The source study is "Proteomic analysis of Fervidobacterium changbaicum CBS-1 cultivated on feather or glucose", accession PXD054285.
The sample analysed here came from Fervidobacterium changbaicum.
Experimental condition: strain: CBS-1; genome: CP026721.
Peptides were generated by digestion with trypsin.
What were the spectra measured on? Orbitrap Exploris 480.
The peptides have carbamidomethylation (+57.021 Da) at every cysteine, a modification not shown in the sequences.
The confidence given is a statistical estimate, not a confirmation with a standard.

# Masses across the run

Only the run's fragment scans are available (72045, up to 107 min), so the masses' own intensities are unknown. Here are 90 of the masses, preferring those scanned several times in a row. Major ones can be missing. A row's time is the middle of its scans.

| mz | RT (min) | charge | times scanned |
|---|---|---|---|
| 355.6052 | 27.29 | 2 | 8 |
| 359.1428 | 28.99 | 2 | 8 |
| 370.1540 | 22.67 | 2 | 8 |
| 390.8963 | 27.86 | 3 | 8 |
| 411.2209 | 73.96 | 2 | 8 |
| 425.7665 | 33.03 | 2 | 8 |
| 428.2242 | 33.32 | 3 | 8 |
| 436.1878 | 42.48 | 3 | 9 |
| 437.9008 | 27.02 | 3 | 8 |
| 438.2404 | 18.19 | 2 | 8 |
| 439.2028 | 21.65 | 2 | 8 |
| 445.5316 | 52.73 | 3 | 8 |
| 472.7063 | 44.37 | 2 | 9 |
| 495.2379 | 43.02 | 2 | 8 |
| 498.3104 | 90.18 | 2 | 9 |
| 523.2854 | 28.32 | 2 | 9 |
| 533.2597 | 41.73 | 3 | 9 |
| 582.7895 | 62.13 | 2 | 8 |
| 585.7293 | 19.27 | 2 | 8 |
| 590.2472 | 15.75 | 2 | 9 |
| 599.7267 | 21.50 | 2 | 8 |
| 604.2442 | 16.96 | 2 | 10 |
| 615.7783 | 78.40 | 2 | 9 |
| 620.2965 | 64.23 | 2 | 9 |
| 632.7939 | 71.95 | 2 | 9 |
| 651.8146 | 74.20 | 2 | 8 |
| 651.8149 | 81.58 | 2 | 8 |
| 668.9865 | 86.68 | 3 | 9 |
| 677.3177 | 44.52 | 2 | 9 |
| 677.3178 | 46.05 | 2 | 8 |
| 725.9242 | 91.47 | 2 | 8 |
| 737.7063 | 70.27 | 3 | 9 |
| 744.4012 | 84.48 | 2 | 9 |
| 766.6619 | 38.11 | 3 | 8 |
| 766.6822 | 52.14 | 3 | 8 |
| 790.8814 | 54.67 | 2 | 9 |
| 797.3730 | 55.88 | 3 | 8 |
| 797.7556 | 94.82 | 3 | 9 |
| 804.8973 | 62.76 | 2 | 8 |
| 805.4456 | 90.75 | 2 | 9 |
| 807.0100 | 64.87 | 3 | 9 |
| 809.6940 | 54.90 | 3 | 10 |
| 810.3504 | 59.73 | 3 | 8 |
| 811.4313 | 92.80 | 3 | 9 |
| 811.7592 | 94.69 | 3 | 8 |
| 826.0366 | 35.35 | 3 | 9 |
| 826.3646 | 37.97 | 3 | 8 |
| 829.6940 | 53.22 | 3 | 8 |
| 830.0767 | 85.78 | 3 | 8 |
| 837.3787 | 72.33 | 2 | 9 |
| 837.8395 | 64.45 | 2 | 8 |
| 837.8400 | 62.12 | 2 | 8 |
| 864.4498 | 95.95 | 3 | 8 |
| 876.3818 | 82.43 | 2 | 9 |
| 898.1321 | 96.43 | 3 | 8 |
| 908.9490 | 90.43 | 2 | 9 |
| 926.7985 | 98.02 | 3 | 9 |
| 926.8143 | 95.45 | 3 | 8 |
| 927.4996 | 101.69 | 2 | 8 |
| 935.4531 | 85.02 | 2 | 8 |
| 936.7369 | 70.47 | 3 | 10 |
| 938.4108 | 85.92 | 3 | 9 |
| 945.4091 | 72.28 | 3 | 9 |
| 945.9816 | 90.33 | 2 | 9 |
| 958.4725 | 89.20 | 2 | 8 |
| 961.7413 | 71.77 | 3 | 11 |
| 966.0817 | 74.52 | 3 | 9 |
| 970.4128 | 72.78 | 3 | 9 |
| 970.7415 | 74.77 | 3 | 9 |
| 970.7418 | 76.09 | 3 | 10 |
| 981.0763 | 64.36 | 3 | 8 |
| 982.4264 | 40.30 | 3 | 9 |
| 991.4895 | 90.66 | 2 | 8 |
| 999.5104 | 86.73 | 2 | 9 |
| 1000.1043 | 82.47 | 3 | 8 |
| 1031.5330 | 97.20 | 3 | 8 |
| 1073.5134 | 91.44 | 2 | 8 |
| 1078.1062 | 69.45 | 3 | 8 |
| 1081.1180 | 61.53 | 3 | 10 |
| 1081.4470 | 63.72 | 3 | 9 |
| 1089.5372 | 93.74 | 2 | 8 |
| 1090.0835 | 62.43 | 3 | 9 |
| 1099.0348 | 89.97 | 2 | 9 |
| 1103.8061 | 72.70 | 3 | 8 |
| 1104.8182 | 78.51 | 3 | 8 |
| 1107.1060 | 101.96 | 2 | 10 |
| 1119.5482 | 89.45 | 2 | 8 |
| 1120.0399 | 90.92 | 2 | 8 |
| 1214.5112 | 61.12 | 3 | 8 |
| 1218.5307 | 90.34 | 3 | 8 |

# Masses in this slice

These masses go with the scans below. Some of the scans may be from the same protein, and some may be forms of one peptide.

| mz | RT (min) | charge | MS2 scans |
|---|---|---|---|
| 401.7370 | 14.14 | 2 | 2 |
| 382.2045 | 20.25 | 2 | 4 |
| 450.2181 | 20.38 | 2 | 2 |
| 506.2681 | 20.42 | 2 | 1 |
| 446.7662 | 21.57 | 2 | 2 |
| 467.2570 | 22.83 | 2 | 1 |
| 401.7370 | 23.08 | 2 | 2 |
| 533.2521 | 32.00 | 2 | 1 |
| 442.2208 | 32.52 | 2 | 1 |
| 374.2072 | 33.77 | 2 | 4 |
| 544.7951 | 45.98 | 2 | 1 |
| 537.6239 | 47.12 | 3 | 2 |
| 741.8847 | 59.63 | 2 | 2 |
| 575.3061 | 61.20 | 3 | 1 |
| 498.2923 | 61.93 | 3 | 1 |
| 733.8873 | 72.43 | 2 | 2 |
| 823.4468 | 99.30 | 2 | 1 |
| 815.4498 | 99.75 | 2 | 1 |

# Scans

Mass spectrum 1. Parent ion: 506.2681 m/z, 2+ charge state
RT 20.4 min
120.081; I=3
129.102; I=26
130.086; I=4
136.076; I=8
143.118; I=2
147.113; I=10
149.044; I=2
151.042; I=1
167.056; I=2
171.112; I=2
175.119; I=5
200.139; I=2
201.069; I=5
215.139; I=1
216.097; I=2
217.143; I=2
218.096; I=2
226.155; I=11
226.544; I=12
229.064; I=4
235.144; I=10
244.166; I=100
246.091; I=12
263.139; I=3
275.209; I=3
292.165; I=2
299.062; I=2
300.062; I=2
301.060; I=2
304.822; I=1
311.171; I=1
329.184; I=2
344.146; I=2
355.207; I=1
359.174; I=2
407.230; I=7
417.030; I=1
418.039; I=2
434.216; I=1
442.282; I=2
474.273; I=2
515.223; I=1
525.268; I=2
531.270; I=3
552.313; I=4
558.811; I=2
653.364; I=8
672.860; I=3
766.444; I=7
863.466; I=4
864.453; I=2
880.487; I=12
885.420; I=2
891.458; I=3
Best candidate: MNLTNYKK
Confidence: near certain, 99%
Fragment assignments:
- 129.102: y1-H2O
- 130.086: y1-NH3
- 136.076: Imm-Y
- 147.113: y1
- 218.096: a2
- 229.064: b2-NH3
- 246.091: b2
- 275.209: y2
- 311.171: internal-NLT-H2O
- 329.184: internal-NLT
- 359.174: b3
- 552.313: y4
- 653.364: y5
- 766.444: y6
- 863.466: y7-NH3
- 880.487: y7

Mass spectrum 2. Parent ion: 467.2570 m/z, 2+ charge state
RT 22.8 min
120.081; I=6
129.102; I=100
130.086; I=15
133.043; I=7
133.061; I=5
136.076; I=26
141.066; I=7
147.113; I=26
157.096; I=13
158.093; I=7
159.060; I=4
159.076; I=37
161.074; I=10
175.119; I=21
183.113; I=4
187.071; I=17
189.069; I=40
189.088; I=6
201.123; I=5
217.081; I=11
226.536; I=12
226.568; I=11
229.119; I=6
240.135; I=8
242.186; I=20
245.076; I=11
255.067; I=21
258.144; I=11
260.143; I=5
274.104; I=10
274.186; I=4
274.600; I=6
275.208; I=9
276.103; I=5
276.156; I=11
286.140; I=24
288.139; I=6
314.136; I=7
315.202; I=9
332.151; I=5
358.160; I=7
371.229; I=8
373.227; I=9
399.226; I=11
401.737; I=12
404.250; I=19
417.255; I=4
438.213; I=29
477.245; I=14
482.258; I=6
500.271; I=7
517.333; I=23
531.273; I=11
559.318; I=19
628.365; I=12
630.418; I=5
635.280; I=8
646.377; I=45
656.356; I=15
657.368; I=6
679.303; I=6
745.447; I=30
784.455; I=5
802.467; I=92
Best candidate: MGVELKEK
Confidence: near certain, 99%
Fragment assignments:
- 129.102: y1-H2O
- 130.086: y1-NH3
- 147.113: y1
- 161.074: a2
- 189.069: b2
- 258.144: y2-H2O
- 260.143: a3
- 276.156: y2
- 286.140: internal-GVE
- 288.139: b3
- 371.229: internal-ELK
- 373.227: y6 2+
- 399.226: internal-GVEL
- 401.737: y7 2+
- 404.250: y3
- 500.271: internal-ELKE
- 517.333: y4
- 628.365: y5-H2O
- 646.377: y5
- 745.447: y6
- 784.455: y7-H2O
- 802.467: y7

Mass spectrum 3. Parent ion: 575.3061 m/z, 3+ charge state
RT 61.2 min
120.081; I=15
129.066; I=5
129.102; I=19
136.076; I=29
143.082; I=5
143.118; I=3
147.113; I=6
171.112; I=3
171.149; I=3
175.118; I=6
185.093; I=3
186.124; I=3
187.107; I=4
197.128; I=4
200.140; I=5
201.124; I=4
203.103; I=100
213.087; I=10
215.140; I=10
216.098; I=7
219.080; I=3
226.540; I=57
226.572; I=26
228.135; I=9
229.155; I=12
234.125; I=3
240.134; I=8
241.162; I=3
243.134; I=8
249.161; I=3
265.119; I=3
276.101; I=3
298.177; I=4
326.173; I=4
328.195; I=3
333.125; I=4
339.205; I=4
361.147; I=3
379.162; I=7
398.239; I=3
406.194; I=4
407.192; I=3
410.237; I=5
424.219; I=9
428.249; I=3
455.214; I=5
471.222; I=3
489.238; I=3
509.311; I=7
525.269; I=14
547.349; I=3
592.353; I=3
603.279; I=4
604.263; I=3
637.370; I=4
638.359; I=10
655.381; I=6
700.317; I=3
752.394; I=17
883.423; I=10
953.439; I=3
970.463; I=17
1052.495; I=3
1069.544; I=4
Best candidate: EKGIVQVSMNLTNYK
Confidence: near certain, 99%
Fragment assignments:
- 129.102: y1-H2O
- 136.076: Imm-Y
- 147.113: y1
- 240.134: b2-H2O
- 328.195: b6 2+
- 333.125: internal-SMN
- 379.162: internal-TNY
- 398.239: internal-GIVQ
- 407.192: y3-NH3
- 410.237: b4-H2O
- 424.219: y3
- 428.249: b4
- 509.311: b5-H2O
- 525.269: y4
- 637.370: b6-H2O
- 638.359: y5
- 655.381: b6
- 752.394: y6
- 883.423: y7
- 953.439: y8-NH3
- 970.463: y8
- 1052.495: y9-NH3
- 1069.544: y9

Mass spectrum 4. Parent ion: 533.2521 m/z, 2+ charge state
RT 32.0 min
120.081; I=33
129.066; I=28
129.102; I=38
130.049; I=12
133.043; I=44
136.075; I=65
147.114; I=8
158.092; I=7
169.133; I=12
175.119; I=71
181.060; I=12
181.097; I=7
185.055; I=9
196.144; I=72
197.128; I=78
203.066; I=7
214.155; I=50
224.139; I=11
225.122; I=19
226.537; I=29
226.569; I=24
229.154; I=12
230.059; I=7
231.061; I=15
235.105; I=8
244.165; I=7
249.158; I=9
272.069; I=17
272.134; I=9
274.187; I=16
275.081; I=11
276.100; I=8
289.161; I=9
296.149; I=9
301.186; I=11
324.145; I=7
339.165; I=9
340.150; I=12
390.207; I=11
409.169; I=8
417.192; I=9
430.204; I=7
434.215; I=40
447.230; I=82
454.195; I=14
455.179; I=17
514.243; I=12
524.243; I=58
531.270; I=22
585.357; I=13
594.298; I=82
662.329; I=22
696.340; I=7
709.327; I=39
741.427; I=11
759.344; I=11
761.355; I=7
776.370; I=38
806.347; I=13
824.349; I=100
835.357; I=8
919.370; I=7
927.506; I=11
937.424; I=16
Best candidate: QIDDFGTNR
Confidence: near certain, 99%
Fragment assignments:
- 120.081: Imm-F
- 158.092: y1-NH3
- 175.119: y1
- 203.066: internal-DD-CO
- 214.155: a2
- 224.139: b2-H2O
- 225.122: b2-NH3
- 231.061: internal-DD
- 272.134: y2-NH3
- 289.161: y2
- 339.165: b3-H2O
- 340.150: b3-NH3
- 390.207: y3
- 430.204: y4-NH3
- 447.230: y4
- 454.195: b4-H2O
- 455.179: b4-NH3
- 524.243: precursor-H2O 2+
- 594.298: y5
- 709.327: y6
- 806.347: y7-H2O
- 824.349: y7
- 937.424: y8

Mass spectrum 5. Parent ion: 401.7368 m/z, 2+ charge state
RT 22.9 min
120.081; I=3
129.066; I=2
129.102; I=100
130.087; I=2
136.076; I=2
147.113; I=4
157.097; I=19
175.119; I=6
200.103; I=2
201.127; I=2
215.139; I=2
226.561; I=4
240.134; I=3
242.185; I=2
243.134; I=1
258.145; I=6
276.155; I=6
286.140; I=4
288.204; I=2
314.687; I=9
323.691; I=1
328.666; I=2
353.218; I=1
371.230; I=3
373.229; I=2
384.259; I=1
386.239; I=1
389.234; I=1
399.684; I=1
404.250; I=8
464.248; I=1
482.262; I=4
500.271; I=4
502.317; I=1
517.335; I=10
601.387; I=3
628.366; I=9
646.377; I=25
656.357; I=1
Best candidate: GVEIKEK
Confidence: toss-up, 50%
Next best: GVELKEK - toss-up, 50%
I/L variants: identical fragment masses.
Fragment assignments for the leading candidate:
- 129.102: a2
- 130.087: y1-NH3
- 147.113: y1
- 157.097: b2
- 215.139: internal-EI-CO
- 242.185: internal-IK
- 243.134: internal-EI
- 258.145: a3
- 276.155: y2
- 286.140: b3
- 314.687: y5-H2O 2+
- 323.691: y5 2+
- 353.218: internal-EIK-H2O
- 371.230: internal-EIK
- 373.229: y6 2+
- 386.239: y3-H2O
- 404.250: y3
- 500.271: internal-EIKE
- 517.335: y4
- 628.366: y5-H2O
- 646.377: y5
- 656.357: b6

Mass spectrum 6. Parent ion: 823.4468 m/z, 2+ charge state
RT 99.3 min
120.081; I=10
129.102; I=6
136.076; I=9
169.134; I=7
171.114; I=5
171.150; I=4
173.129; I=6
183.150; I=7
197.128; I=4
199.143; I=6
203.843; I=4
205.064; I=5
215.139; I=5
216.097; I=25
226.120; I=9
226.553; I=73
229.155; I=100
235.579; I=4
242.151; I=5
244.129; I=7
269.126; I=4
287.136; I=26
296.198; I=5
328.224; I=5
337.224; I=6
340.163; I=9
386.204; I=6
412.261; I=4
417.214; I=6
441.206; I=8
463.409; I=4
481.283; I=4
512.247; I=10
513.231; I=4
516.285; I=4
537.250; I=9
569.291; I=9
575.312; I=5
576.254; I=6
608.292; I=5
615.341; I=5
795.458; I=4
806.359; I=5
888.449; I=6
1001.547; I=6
Best candidate: YGVPVVGSEIIGM[+15.9949]VPL
Confidence: very likely, 90%
Fragment assignments:
- 136.076: Imm-Y
- 226.120: internal-VGS-H2O
- 229.155: y2
- 244.129: internal-VGS
- 296.198: internal-VPV
- 328.224: y3
- 417.214: b4
- 516.285: b5
- 569.291: internal-PVVGSE
- 615.341: b6
- 888.449: b9
- 1001.547: b10

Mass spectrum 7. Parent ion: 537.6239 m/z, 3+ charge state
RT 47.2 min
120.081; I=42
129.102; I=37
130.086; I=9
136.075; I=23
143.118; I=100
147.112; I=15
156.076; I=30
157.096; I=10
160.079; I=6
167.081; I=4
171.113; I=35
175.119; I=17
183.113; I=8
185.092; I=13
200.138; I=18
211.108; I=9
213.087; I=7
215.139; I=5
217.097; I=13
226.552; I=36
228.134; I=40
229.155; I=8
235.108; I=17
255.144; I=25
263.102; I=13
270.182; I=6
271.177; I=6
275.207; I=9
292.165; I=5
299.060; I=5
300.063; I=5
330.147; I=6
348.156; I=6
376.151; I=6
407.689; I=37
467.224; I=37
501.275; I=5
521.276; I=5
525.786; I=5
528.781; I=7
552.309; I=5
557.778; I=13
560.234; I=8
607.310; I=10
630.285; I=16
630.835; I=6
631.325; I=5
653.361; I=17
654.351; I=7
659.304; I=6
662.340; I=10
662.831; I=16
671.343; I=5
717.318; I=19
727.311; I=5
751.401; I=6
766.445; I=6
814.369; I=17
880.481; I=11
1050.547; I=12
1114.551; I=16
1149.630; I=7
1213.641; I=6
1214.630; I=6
Compared with scan 1, this peptide measures about 599.33 Da heavier. The peaks in common include scan 1's y1, y2, y4, y5, y6 and y7.
Best candidate: GIVQVSM[+15.9949]NLTNYKK
Confidence: near certain, 99%
Fragment assignments:
- 129.102: y1-H2O
- 130.086: y1-NH3
- 136.075: Imm-Y
- 143.118: a2
- 147.112: y1
- 171.113: b2
- 270.182: b3
- 275.207: y2
- 552.309: y4
- 557.778: y9 2+
- 607.310: y10 2+
- 653.361: y5
- 662.340: y11-H2O 2+
- 662.831: y11-NH3 2+
- 671.343: y11 2+
- 766.445: y6
- 880.481: y7
- 1114.551: y9
- 1149.630: y10-CH4SO

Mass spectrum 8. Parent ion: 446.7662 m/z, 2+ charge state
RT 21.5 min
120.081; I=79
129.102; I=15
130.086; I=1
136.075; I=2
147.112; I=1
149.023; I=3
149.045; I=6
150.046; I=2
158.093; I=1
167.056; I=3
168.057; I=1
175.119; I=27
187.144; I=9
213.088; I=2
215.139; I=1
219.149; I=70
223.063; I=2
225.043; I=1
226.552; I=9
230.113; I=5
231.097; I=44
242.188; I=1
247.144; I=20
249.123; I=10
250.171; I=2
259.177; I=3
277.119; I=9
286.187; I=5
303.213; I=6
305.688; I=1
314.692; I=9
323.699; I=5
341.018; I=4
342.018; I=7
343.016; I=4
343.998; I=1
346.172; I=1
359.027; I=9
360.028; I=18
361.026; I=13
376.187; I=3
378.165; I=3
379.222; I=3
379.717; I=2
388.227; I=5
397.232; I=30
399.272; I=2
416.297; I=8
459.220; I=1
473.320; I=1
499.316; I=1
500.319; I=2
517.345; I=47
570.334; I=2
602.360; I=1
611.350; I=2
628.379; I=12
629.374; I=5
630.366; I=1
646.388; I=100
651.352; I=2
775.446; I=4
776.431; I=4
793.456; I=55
Best candidate: VFETIKR
Confidence: near certain, 99%
Fragment assignments:
- 120.081: Imm-F
- 158.093: y1-NH3
- 175.119: y1
- 187.144: internal-TI-CO
- 213.088: internal-ET-H2O
- 215.139: internal-TI
- 219.149: a2
- 231.097: internal-ET
- 242.188: internal-IK
- 247.144: b2
- 249.123: internal-FE-CO
- 250.171: y4-H2O 2+
- 259.177: y4 2+
- 277.119: internal-FE
- 286.187: y2-NH3
- 303.213: y2
- 314.692: y5-H2O 2+
- 323.699: y5 2+
- 376.187: b3
- 378.165: internal-FET
- 388.227: y6-H2O 2+
- 397.232: y6 2+
- 399.272: y3-NH3
- 416.297: y3
- 459.220: b4-H2O
- 500.319: y4-NH3
- 517.345: y4
- 628.379: y5-H2O
- 646.388: y5
- 775.446: y6-H2O
- 776.431: y6-NH3
- 793.456: y6

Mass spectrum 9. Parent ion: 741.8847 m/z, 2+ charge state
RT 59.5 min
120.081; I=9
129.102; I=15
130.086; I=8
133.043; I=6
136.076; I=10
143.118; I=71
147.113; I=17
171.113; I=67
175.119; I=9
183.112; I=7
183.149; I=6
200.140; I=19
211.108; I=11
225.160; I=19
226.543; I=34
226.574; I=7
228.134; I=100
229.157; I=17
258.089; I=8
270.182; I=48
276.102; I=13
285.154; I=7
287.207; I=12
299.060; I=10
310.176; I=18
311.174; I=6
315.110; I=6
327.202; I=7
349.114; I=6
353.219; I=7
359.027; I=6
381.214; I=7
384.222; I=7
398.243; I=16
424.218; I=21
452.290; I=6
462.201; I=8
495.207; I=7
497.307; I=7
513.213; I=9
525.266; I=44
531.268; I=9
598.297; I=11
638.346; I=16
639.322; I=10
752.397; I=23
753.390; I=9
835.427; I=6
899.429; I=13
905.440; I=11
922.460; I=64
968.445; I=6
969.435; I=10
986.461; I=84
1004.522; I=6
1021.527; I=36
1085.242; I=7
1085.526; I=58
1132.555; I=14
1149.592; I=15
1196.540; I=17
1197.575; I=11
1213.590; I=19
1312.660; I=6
Compared with scan 7, this peptide measures about 128.10 Da lighter. The peaks in common include scan 7's b2, b3 and y1. Moved by the same mass: scan 7's y4 to 424.218 (y3 here), y5 to 525.266 (y4 here), y6 to 638.346 (y5 here), y7 to 752.397 (y6 here), y9 to 986.461 (y8 here).
Best candidate: GIVQVSM[+15.9949]NLTNYK
Confidence: near certain, 99%
Fragment assignments:
- 129.102: y1-H2O
- 130.086: y1-NH3
- 136.076: Imm-Y
- 143.118: a2
- 147.113: y1
- 171.113: b2
- 200.140: internal-VQ-CO
- 228.134: internal-VQ
- 270.182: b3
- 310.176: y2
- 327.202: internal-VQV
- 381.214: b4-NH3
- 398.243: b4
- 424.218: y3
- 462.201: internal-QVSM[+15.9949]
- 497.307: b5
- 525.266: y4
- 598.297: y10-H2O 2+
- 638.346: y5
- 752.397: y6
- 835.427: y7-CH4SO
- 899.429: y7
- 922.460: y8-CH4SO
- 968.445: y8-H2O
- 969.435: y8-NH3
- 986.461: y8
- 1021.527: y9-CH4SO
- 1085.526: y9
- 1149.592: y10-CH4SO
- 1213.590: y10
- 1312.660: y11

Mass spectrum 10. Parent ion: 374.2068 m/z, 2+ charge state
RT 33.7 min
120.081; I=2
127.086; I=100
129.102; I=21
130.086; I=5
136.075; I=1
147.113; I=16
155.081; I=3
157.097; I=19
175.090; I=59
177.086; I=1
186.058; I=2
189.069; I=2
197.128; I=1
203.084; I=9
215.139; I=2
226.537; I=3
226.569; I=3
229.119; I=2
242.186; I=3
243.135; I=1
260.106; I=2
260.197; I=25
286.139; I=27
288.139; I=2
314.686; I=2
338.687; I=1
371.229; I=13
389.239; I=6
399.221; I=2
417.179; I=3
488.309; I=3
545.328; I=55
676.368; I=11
Best candidate: AMGVELK
Confidence: near certain, 99%
Fragment assignments:
- 129.102: y1-H2O
- 130.086: y1-NH3
- 147.113: y1
- 157.097: internal-GV
- 175.090: a2
- 189.069: internal-MG
- 203.084: b2
- 215.139: internal-EL-CO
- 229.119: internal-VE
- 242.186: y2-H2O
- 243.135: internal-EL
- 260.106: b3
- 260.197: y2
- 286.139: internal-GVE
- 288.139: internal-MGV
- 338.687: y6 2+
- 371.229: y3-H2O
- 389.239: y3
- 399.221: internal-GVEL
- 417.179: internal-MGVE
- 488.309: y4
- 545.328: y5
- 676.368: y6

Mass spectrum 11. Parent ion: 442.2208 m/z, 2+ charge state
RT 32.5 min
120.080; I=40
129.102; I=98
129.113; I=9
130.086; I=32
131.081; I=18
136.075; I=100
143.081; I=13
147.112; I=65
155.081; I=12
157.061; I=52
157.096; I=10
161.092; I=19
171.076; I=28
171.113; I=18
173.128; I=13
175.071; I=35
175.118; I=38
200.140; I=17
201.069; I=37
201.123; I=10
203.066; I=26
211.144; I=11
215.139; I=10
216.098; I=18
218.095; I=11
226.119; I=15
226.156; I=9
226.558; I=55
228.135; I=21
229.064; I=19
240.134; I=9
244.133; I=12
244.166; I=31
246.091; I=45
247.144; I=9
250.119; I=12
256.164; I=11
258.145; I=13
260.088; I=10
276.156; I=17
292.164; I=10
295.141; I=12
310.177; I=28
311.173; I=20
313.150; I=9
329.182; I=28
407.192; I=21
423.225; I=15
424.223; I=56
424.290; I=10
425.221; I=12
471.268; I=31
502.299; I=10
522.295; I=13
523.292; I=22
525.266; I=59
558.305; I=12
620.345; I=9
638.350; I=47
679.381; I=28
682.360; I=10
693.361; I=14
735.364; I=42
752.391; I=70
Compared with scan 1, this peptide measures about 128.09 Da lighter. Recurring here: scan 1's b2 and y1. Shifted by that mass: scan 1's y4 to 424.223 (y3 here), y5 to 525.266 (y4 here), y6 to 638.350 (y5 here), y7 to 752.391 (y6 here).
Best candidate: MNLTNYK
Confidence: near certain, 99%
Fragment assignments:
- 129.102: y1-H2O
- 130.086: y1-NH3
- 136.075: Imm-Y
- 147.112: y1
- 218.095: a2
- 229.064: b2-NH3
- 246.091: b2
- 292.164: y2-H2O
- 310.177: y2
- 311.173: internal-NLT-H2O
- 329.182: internal-NLT
- 407.192: y3-NH3
- 424.223: y3
- 525.266: y4
- 620.345: y5-H2O
- 638.350: y5
- 735.364: y6-NH3
- 752.391: y6

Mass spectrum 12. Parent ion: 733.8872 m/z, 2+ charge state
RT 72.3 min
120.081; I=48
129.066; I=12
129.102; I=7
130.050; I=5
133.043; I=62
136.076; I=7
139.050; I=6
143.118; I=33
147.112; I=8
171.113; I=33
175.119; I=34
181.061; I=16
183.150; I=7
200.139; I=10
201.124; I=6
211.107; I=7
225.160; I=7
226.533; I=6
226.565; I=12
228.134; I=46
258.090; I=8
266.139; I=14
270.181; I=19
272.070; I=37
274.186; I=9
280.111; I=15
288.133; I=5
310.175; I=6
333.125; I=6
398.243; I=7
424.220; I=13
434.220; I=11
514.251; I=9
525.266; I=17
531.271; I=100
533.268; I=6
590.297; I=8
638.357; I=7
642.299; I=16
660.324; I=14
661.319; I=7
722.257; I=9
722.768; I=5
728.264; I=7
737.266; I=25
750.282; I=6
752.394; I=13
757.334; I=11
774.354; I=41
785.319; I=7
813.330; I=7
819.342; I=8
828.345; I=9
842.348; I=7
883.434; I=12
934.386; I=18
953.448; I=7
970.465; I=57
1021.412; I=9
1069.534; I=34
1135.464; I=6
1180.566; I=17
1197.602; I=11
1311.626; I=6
Relative to scan 9, the neutral mass is about 15.99 Da lighter. The peaks in common include scan 9's b3, b4, y1, y2, y3, y4, y5 and y6. Moved by the same mass: scan 9's y7 to 883.434, y8 to 970.465, y9 to 1069.534, y10 to 1197.602.
Best candidate: GIVQVSMNLTNYK
Confidence: near certain, 99%
Fragment assignments:
- 129.102: y1-H2O
- 136.076: Imm-Y
- 143.118: a2
- 147.112: y1
- 171.113: b2
- 270.181: b3
- 310.175: y2
- 333.125: internal-SMN
- 398.243: b4
- 424.220: y3
- 525.266: y4
- 590.297: y10-H2O 2+
- 638.357: y5
- 752.394: y6
- 883.434: y7
- 953.448: y8-NH3
- 970.465: y8
- 1069.534: y9
- 1180.566: y10-NH3
- 1197.602: y10

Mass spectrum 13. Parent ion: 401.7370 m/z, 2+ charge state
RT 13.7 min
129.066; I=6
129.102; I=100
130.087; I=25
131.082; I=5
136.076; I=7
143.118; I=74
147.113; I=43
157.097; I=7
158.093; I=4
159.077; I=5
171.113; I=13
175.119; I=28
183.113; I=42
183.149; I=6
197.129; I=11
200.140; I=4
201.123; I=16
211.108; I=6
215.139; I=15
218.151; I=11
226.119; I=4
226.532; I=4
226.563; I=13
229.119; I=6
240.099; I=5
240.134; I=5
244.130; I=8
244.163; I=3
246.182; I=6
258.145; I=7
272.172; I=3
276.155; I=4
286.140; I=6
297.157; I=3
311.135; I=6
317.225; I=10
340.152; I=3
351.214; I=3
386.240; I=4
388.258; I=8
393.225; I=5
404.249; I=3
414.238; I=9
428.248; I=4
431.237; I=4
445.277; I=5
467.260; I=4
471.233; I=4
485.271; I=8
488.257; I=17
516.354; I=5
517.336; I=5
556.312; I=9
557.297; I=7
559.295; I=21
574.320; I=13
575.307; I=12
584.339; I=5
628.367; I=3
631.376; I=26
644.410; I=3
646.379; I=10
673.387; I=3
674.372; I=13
Best candidate: GVEIKEK
Confidence: toss-up, 50%
Next best: GVELKEK - toss-up, 45%
I/L variants: identical fragment masses.
Fragment assignments for the leading candidate:
- 129.102: a2
- 130.087: y1-NH3
- 147.113: y1
- 157.097: b2
- 258.145: a3
- 276.155: y2
- 286.140: b3
- 386.240: y3-H2O
- 393.225: precursor-NH3 2+
- 404.249: y3
- 517.336: y4
- 628.367: y5-H2O
- 646.379: y5
Looks chimeric with: GIDKAVAK (2+, m/z 401.25): b2 171.113, y2 218.151, y4 388.258, b4 414.238, b5 485.271, y5 516.354, b6 584.339, y6 631.376

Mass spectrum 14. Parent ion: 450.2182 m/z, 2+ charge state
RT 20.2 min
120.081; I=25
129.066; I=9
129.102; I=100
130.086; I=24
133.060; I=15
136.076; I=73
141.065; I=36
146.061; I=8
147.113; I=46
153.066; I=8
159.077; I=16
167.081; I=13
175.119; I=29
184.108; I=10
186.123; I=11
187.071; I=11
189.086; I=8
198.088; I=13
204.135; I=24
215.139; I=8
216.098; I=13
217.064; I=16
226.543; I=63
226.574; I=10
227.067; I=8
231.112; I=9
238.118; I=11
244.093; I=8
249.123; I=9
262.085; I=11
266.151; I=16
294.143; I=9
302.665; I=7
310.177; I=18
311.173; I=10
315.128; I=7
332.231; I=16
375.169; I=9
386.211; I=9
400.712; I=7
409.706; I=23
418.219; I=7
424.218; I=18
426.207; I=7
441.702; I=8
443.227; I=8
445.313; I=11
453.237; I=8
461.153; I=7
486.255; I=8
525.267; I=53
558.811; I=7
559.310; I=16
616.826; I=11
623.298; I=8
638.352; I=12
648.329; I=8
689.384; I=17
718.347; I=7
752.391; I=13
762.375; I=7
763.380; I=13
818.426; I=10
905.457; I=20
Against scan 11, this peptide measures about 15.99 Da heavier. Recurring here: scan 11's y1, y2, y3, y4, y5 and y6. Moved by the same mass: that scan's b2 to 262.085.
Best candidate: M[+15.9949]NLTNYK
Confidence: near certain, 99%
Fragment assignments:
- 129.102: y1-H2O
- 130.086: y1-NH3
- 136.076: Imm-Y
- 147.113: y1
- 198.088: b2-CH4SO
- 262.085: b2
- 310.177: y2
- 311.173: b3-CH4SO
- 375.169: b3
- 418.219: precursor-CH4SO 2+
- 424.218: y3
- 441.702: precursor-NH3 2+
- 443.227: internal-NLTN
- 525.267: y4
- 638.352: y5
- 752.391: y6

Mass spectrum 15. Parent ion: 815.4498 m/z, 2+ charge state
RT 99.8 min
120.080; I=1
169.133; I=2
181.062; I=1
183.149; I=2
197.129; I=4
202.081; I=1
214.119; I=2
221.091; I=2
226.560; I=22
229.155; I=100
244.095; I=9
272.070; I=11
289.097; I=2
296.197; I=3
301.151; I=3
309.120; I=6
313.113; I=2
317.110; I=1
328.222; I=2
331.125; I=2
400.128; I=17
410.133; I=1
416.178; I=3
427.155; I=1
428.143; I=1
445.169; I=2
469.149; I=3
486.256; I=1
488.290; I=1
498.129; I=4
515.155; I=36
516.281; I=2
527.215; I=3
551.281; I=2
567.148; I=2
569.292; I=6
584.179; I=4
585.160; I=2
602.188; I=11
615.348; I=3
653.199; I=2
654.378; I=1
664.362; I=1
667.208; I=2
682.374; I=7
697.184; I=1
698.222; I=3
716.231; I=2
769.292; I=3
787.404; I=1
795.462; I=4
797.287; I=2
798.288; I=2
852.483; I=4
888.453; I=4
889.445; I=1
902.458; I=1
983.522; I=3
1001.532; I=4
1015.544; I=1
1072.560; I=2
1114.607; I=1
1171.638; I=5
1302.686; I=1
Relative to scan 6, this peptide measures about 15.99 Da lighter. Shared peaks include scan 6's b5, b6, b9, b10, y2 and y3.
Best candidate: YGVPVVGSEIIGMVPL
Confidence: near certain, 99%
Fragment assignments:
- 221.091: b2
- 229.155: y2
- 296.197: internal-VPV
- 328.222: y3
- 488.290: a5
- 516.281: b5
- 569.292: internal-PVVGSE
- 615.348: b6
- 888.453: b9
- 983.522: b10-H2O
- 1001.532: b10
- 1015.544: y10
- 1114.607: b11
- 1171.638: b12
- 1302.686: b13

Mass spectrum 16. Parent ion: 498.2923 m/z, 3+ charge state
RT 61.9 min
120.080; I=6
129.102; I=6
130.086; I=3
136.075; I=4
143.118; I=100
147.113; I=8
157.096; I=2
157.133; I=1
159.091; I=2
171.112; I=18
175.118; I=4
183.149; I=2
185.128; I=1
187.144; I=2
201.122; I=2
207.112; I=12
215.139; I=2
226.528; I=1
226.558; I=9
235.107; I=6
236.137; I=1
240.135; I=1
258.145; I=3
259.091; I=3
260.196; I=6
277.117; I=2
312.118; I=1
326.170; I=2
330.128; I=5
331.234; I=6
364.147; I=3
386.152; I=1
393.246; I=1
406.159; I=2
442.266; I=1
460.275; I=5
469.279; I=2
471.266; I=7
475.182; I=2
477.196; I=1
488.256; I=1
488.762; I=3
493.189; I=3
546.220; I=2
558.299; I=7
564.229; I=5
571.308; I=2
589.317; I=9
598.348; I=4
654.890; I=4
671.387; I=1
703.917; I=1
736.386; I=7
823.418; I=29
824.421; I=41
Best candidate: SPIFRVFETIKR
Confidence: toss-up, 55%
Next best: none of these - toss-up, 45%
Fragment assignments:
- 120.080: Imm-F
- 157.096: a2
- 175.118: y1
- 469.279: y11 3+
- 488.762: b8 2+
- 598.348: y9 2+
- 654.890: y10 2+

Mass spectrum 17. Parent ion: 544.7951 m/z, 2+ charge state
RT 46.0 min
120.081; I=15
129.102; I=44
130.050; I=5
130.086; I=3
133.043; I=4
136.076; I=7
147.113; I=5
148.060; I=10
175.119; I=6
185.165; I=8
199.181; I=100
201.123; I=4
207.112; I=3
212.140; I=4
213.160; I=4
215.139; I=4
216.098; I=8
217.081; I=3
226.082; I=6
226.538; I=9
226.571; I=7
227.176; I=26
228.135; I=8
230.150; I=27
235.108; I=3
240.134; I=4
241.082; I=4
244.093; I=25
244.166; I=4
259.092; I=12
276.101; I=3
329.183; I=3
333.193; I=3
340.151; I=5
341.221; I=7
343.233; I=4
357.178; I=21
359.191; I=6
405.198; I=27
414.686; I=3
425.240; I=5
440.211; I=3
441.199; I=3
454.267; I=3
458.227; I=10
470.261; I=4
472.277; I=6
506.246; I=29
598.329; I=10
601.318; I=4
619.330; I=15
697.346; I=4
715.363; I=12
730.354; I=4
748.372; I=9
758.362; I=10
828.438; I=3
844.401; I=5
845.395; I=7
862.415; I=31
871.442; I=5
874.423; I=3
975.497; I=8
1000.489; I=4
Best candidate: LLNELTKEE
Confidence: near certain, 99%
Fragment assignments:
- 130.050: y1-H2O
- 148.060: y1
- 199.181: a2
- 212.140: internal-TK-H2O
- 215.139: internal-LT
- 216.098: internal-NE-CO
- 226.082: internal-NE-H2O
- 227.176: b2
- 228.135: internal-LN
- 230.150: internal-TK
- 244.093: internal-NE
- 259.092: y2-H2O
- 341.221: b3
- 343.233: internal-LTK
- 357.178: internal-LNE
- 359.191: internal-TKE
- 405.198: y3
- 458.227: internal-NELT
- 470.261: b4
- 472.277: internal-ELTK
- 506.246: y4
- 601.318: y5-H2O
- 619.330: y5
- 748.372: y6
- 844.401: y7-H2O
- 845.395: y7-NH3
- 862.415: y7
- 975.497: y8

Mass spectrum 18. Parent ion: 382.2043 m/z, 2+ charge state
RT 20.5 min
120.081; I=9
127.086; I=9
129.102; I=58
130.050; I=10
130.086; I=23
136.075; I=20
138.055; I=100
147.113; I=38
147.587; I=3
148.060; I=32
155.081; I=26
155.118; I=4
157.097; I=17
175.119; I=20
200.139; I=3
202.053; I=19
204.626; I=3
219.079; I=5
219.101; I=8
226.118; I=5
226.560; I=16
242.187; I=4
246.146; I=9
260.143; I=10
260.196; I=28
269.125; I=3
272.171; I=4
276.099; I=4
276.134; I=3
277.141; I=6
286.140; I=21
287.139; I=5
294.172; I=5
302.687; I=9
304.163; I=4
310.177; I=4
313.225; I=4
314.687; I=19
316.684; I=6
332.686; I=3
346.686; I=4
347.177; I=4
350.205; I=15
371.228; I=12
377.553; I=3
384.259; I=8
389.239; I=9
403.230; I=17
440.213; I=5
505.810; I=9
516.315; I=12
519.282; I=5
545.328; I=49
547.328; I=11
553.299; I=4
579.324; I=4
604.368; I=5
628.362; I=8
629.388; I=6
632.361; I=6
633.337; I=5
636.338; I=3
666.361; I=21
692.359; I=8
Compared with scan 10, this peptide measures about 16.00 Da heavier. The peaks in common include scan 10's y1, y2, y3 and y5. Moved by the same mass, divided by the ion's charge: scan 10's b2 to 219.079, b3 to 276.099, y6 to 692.359, y6 2+ to 346.686.
Best candidate: AM[+15.9949]GVELK
Confidence: near certain, 99%
Fragment assignments:
- 129.102: y1-H2O
- 130.086: y1-NH3
- 147.113: y1
- 155.081: b2-CH4SO
- 219.079: b2
- 242.187: y2-H2O
- 260.196: y2
- 276.099: b3
- 286.140: internal-GVE
- 314.687: y6-CH4SO 2+
- 346.686: y6 2+
- 350.205: precursor-CH4SO 2+
- 371.228: y3-H2O
- 389.239: y3
- 440.213: b5-CH4SO
- 545.328: y5
- 553.299: b6-CH4SO
- 628.362: y6-CH4SO
- 692.359: y6

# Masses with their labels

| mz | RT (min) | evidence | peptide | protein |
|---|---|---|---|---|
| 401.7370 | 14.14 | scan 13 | GVEIKEK (I or L uncertain) | ftcD |
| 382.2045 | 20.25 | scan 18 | AM[+15.9949]GVELK | ftcD |
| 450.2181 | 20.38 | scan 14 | M[+15.9949]NLTNYK | ftcD |
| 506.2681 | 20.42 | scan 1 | MNLTNYKK | ftcD |
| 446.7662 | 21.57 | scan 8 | VFETIKR | ftcD |
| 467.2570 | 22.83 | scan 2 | MGVELKEK | ftcD |
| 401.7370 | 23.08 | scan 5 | GVEIKEK (I or L uncertain) | ftcD |
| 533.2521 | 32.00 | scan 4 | QIDDFGTNR | ftcD |
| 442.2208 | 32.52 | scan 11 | MNLTNYK | ftcD |
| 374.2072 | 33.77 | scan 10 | AMGVELK | ftcD |
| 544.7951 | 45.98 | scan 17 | LLNELTKEE | ftcD |
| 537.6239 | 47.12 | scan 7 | GIVQVSM[+15.9949]NLTNYKK | ftcD |
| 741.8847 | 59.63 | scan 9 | GIVQVSM[+15.9949]NLTNYK | ftcD |
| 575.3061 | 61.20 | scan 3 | EKGIVQVSMNLTNYK | ftcD |
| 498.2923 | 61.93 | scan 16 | SPIFRVFETIKR (uncertain) | ftcD, if the peptide is right |
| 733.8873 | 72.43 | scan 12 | GIVQVSMNLTNYK | ftcD |
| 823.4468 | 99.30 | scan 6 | YGVPVVGSEIIGM[+15.9949]VPL | ftcD |
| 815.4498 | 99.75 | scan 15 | YGVPVVGSEIIGMVPL | ftcD |

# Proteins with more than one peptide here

- Scans 1, 2, 3, 4, 5, 6, 7, 8, 9, 10, 11, 12, 13, 14, 15, 17 and 18: 12 peptides of glutamate formimidoyltransferase (ftcD, A0ABX5QQN5). These scans cover residues 215-237, 243-249, 254-269, 281-289 and 295-303 of its 303 residues. Scan 16 may belong here too.